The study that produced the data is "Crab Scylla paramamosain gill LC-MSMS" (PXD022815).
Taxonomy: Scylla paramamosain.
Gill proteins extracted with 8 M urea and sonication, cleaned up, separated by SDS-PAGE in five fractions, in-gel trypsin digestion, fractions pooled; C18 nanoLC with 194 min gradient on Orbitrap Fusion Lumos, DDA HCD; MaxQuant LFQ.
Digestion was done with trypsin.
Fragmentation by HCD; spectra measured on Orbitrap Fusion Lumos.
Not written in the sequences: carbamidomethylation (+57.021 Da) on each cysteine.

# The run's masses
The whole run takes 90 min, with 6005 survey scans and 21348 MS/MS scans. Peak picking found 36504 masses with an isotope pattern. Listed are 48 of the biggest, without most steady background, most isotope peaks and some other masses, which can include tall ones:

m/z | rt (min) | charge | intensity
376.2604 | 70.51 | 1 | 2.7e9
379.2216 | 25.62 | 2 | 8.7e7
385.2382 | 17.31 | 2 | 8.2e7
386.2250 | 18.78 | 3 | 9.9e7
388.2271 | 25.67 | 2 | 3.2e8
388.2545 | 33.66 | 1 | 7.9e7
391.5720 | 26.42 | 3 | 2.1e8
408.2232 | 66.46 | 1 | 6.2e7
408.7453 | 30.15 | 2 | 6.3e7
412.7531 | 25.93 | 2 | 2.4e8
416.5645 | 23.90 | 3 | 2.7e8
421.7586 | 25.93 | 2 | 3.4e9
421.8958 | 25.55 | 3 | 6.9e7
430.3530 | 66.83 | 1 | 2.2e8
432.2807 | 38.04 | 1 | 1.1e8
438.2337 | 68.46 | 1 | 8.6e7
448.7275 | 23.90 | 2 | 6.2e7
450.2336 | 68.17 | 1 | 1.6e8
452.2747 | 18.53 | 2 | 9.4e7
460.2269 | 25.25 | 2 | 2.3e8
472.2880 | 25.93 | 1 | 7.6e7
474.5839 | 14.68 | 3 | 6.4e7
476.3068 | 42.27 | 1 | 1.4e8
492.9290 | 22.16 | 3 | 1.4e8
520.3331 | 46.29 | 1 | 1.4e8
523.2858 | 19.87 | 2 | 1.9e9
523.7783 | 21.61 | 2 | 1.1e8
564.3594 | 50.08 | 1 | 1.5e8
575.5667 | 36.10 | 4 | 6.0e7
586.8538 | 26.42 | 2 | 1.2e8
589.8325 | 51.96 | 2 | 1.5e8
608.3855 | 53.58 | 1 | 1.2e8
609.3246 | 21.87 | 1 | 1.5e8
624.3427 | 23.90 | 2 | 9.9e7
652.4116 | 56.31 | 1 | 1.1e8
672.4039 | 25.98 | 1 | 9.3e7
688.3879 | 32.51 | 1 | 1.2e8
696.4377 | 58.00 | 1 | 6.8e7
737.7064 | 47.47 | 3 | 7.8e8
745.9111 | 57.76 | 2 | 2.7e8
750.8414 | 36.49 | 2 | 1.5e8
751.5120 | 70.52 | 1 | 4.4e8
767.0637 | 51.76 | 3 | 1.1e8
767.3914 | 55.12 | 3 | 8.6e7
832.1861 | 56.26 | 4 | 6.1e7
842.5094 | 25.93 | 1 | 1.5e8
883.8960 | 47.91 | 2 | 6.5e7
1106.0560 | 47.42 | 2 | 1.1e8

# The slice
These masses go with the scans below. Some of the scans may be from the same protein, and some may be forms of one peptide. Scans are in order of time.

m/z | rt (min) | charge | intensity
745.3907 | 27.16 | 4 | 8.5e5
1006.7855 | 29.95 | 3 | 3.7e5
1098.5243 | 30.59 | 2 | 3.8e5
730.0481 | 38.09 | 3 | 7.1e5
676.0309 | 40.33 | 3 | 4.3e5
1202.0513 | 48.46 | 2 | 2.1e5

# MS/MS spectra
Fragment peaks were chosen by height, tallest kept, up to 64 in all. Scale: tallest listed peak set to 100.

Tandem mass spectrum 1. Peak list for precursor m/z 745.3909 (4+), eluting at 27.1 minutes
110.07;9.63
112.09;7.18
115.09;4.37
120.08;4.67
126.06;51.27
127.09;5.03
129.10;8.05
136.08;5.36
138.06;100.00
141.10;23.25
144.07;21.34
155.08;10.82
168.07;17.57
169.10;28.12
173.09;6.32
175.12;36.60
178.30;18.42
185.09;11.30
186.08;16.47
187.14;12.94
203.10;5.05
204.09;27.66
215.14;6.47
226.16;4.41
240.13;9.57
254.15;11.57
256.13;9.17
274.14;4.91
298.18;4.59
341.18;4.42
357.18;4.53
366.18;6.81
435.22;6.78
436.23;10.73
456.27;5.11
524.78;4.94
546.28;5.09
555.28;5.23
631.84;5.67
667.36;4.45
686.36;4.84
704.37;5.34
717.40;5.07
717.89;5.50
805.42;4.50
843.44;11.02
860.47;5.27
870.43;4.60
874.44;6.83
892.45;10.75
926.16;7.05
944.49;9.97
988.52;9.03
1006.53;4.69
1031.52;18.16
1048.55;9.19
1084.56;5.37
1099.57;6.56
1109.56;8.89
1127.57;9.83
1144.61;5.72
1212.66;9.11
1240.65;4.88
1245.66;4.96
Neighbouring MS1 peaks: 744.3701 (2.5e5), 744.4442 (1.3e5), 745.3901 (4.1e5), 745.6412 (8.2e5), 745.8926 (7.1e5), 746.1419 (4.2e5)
Assignments: nothing assigned
Best hit: unknown

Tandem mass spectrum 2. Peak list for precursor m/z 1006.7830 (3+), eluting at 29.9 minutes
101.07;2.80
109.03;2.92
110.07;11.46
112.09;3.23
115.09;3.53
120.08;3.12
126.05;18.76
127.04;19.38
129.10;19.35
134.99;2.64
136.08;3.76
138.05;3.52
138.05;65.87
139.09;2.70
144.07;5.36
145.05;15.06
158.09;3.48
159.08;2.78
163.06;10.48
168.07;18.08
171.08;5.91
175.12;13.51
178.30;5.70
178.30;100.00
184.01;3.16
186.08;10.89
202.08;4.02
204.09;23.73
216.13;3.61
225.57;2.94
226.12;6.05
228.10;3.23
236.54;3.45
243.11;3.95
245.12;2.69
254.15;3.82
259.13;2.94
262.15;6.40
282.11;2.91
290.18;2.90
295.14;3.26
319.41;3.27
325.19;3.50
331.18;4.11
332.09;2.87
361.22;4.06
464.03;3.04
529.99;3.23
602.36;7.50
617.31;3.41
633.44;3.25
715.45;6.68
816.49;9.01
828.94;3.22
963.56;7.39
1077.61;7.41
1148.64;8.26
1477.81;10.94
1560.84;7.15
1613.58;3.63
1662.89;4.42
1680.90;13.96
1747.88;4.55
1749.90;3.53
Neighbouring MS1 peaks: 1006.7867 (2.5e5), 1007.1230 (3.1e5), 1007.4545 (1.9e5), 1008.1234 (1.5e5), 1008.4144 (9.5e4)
Assignments: 175.12: y1 +R, 262.15: y2 +S, 361.22: y3 +V, 602.36: y5 +QL, 715.45: y6 +I, 816.49: y7 +T, 963.56: y8 +F, 1077.61: y9 +N, 1148.64: y10 +A, 202.08: b2 +NS, 158.09: y1-NH3, 245.12: y2-NH3, 138.05: oxonium HexNAc fragment, 144.07: oxonium HexNAc fragment, 168.07: oxonium HexNAc-2H2O, 186.08: oxonium HexNAc-H2O, 204.09: oxonium HexNAc, 1477.81: Y0, 1680.90: Y1, 216.13: internal-SK, 101.07: imm Q, 112.09: imm R-NH3, 120.08: imm F
Best hit: NSKAN(+1540.53)FTIQLVSR 0.90
From: Alpha-2-macroglobulin (O3P69_017494, A0AAW0TWQ8)

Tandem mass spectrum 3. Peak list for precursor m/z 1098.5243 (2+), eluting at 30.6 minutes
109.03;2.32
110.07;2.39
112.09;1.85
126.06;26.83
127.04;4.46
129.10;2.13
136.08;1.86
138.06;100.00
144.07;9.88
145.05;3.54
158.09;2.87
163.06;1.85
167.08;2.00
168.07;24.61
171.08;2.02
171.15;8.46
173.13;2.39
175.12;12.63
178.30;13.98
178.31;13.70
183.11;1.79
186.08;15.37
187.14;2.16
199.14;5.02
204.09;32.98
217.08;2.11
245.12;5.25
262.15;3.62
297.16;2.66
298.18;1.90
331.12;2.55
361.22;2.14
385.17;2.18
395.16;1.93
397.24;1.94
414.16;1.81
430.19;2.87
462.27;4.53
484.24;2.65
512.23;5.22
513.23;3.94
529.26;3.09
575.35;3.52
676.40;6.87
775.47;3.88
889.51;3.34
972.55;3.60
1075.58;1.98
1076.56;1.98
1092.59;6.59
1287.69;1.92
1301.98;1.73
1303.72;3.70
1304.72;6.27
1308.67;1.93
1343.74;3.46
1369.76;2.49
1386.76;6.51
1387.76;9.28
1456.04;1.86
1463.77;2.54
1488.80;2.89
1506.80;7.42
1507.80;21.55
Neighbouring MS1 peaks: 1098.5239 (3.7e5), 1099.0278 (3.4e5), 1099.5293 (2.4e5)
Assignments: 175.12: y1 +R, 262.15: y2 +S, 361.22: y3 +V, 462.27: y4 +T, 575.35: y5 +L, 676.40: y6 +T, 775.47: y7 +V, 889.51: y8 +N, 199.14: b2 +VV, 529.26: b5 +TDN, 158.09: y1-NH3, 245.12: y2-NH3, 512.23: b5-NH3, 171.15: a2, 138.06: oxonium HexNAc fragment, 144.07: oxonium HexNAc fragment, 168.07: oxonium HexNAc-2H2O, 186.08: oxonium HexNAc-H2O, 204.09: oxonium HexNAc, 1303.72: Y0, 1506.80: Y1, 217.08: internal-TD, 331.12: internal-TDN, 430.19: internal-VTDN, 112.09: imm R-NH3
Best hit: VVTDN(+892.32)VTLTVSR 0.90
From: Basement membrane-specific heparan sulfate proteoglycan core protein (O3P69_003490, A0AAW0UMJ9)

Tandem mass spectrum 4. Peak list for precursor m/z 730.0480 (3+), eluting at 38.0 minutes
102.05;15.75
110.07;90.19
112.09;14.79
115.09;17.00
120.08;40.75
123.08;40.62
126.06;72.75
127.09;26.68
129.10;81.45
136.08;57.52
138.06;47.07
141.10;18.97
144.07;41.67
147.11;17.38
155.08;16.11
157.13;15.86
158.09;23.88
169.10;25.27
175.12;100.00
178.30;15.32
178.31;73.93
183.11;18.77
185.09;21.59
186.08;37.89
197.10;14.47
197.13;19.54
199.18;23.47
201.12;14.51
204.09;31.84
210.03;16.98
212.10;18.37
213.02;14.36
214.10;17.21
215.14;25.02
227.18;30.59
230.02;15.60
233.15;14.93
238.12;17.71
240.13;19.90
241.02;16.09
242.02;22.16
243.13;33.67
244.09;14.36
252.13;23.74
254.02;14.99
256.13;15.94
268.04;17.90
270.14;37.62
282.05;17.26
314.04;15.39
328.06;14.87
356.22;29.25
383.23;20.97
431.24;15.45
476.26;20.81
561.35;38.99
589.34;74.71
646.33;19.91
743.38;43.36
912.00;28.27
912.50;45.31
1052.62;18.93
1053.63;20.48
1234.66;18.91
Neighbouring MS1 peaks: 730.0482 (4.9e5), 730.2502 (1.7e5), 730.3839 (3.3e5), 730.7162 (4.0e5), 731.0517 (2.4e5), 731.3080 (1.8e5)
Assignments: nothing assigned
Best hit: no reliable match

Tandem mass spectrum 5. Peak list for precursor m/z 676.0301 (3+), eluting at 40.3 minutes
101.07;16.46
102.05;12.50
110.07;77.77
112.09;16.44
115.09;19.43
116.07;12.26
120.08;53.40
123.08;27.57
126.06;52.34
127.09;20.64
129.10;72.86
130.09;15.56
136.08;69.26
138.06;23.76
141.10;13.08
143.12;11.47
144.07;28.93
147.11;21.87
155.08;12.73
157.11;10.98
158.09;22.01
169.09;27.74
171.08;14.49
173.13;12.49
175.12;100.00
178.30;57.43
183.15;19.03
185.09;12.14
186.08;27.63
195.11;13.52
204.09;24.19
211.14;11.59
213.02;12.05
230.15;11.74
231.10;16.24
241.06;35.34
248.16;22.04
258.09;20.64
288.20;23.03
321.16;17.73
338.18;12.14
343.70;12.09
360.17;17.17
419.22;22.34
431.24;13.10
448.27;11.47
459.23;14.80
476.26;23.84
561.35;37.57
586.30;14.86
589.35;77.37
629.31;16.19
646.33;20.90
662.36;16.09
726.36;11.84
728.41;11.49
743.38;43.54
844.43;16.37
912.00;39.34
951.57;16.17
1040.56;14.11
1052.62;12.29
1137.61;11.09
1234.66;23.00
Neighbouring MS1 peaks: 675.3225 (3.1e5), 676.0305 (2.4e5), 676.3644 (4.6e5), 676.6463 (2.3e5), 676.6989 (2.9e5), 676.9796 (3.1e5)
Assignments: 175.12: y1 +R, 338.18: y2 +Y, 646.33: y5 +PPN, 743.38: y6 +P, 844.43: y7 +T, 1040.56: y9 +PV, 1137.61: y10 +P, 1234.66: y11 +P, 476.26: b4, 589.35: b5 +L, 343.70: b6++ +P, 157.11: y1-H2O, 158.09: y1-NH3, 321.16: y2-NH3, 629.31: y5-NH3, 726.36: y6-NH3, 360.17: b3-NH3, 459.23: b4-NH3, 448.27: a4, 561.35: a5, 138.06: oxonium HexNAc fragment, 144.07: oxonium HexNAc fragment, 186.08: oxonium HexNAc-H2O, 204.09: oxonium HexNAc, 912.00: Y0++, 183.15: internal-LP-CO, 195.11: internal-PP, 211.14: internal-LP, 112.09: imm R-NH3, 136.08: imm Y
Best hit: RGYVLPPPVT(+203.08)PPPNYR 0.90
From: Collagen IV NC1 domain-containing protein (O3P69_006572, A0AAW0U336)

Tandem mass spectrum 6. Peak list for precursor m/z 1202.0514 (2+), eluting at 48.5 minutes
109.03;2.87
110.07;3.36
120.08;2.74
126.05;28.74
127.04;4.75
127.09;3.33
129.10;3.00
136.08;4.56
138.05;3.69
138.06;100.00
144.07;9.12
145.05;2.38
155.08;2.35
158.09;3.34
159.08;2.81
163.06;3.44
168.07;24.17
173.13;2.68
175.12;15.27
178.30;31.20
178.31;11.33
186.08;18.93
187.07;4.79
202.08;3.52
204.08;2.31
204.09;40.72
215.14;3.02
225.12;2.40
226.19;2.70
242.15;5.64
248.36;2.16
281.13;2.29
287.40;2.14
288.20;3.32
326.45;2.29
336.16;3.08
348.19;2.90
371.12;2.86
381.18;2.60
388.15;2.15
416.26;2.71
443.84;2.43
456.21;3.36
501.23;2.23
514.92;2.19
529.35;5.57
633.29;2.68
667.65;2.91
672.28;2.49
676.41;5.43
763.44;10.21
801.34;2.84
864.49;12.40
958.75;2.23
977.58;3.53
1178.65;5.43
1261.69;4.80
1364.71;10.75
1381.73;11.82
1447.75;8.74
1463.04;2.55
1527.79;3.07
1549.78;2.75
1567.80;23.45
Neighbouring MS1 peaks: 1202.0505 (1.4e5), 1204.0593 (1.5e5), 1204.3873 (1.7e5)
Assignments: 175.12: y1 +R, 288.20: y2 +L, 416.26: y3 +Q, 529.35: y4 +I, 676.41: y5 +F, 763.44: y6 +S, 864.49: y7 +T, 977.58: y8 +I, 1178.65: y10 +SN, 187.07: b2 +AD, 388.15: b4 +SN, 501.23: b5 +I, 158.09: y1-NH3, 371.12: b4-NH3, 672.28: b7-NH3, 159.08: a2, 138.06: oxonium HexNAc fragment, 144.07: oxonium HexNAc fragment, 168.07: oxonium HexNAc-2H2O, 186.08: oxonium HexNAc-H2O, 204.09: oxonium HexNAc, 1364.71: Y0, 1567.80: Y1, 202.08: internal-SN, 215.14: internal-IT, 242.15: internal-IQ, 336.16: internal-TSF, 348.19: internal-SFI, 120.08: imm F
Best hit: ADSNITSFIQLR carrying about 1038 Da of N-glycan of unsettled composition 0.90
From: Transferrin-like domain-containing protein (O3P69_000894, A0AAW0UVA1)

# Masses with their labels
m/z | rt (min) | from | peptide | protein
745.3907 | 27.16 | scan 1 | no label | -
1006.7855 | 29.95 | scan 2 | NSKAN(+1540.53)FTIQLVSR | Alpha-2-macroglobulin (A0AAW0TWQ8)
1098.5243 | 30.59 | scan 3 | VVTDN(+892.32)VTLTVSR | Basement membrane-specific heparan sulfate proteoglycan core protein (A0AAW0UMJ9)
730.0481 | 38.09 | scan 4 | no label | -
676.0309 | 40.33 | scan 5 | RGYVLPPPVT(+203.08)PPPNYR | Collagen IV NC1 domain-containing protein (A0AAW0U336)
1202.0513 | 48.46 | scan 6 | ADSNITSFIQLR carrying about 1038 Da of N-glycan of unsettled composition | Transferrin-like domain-containing protein (A0AAW0UVA1)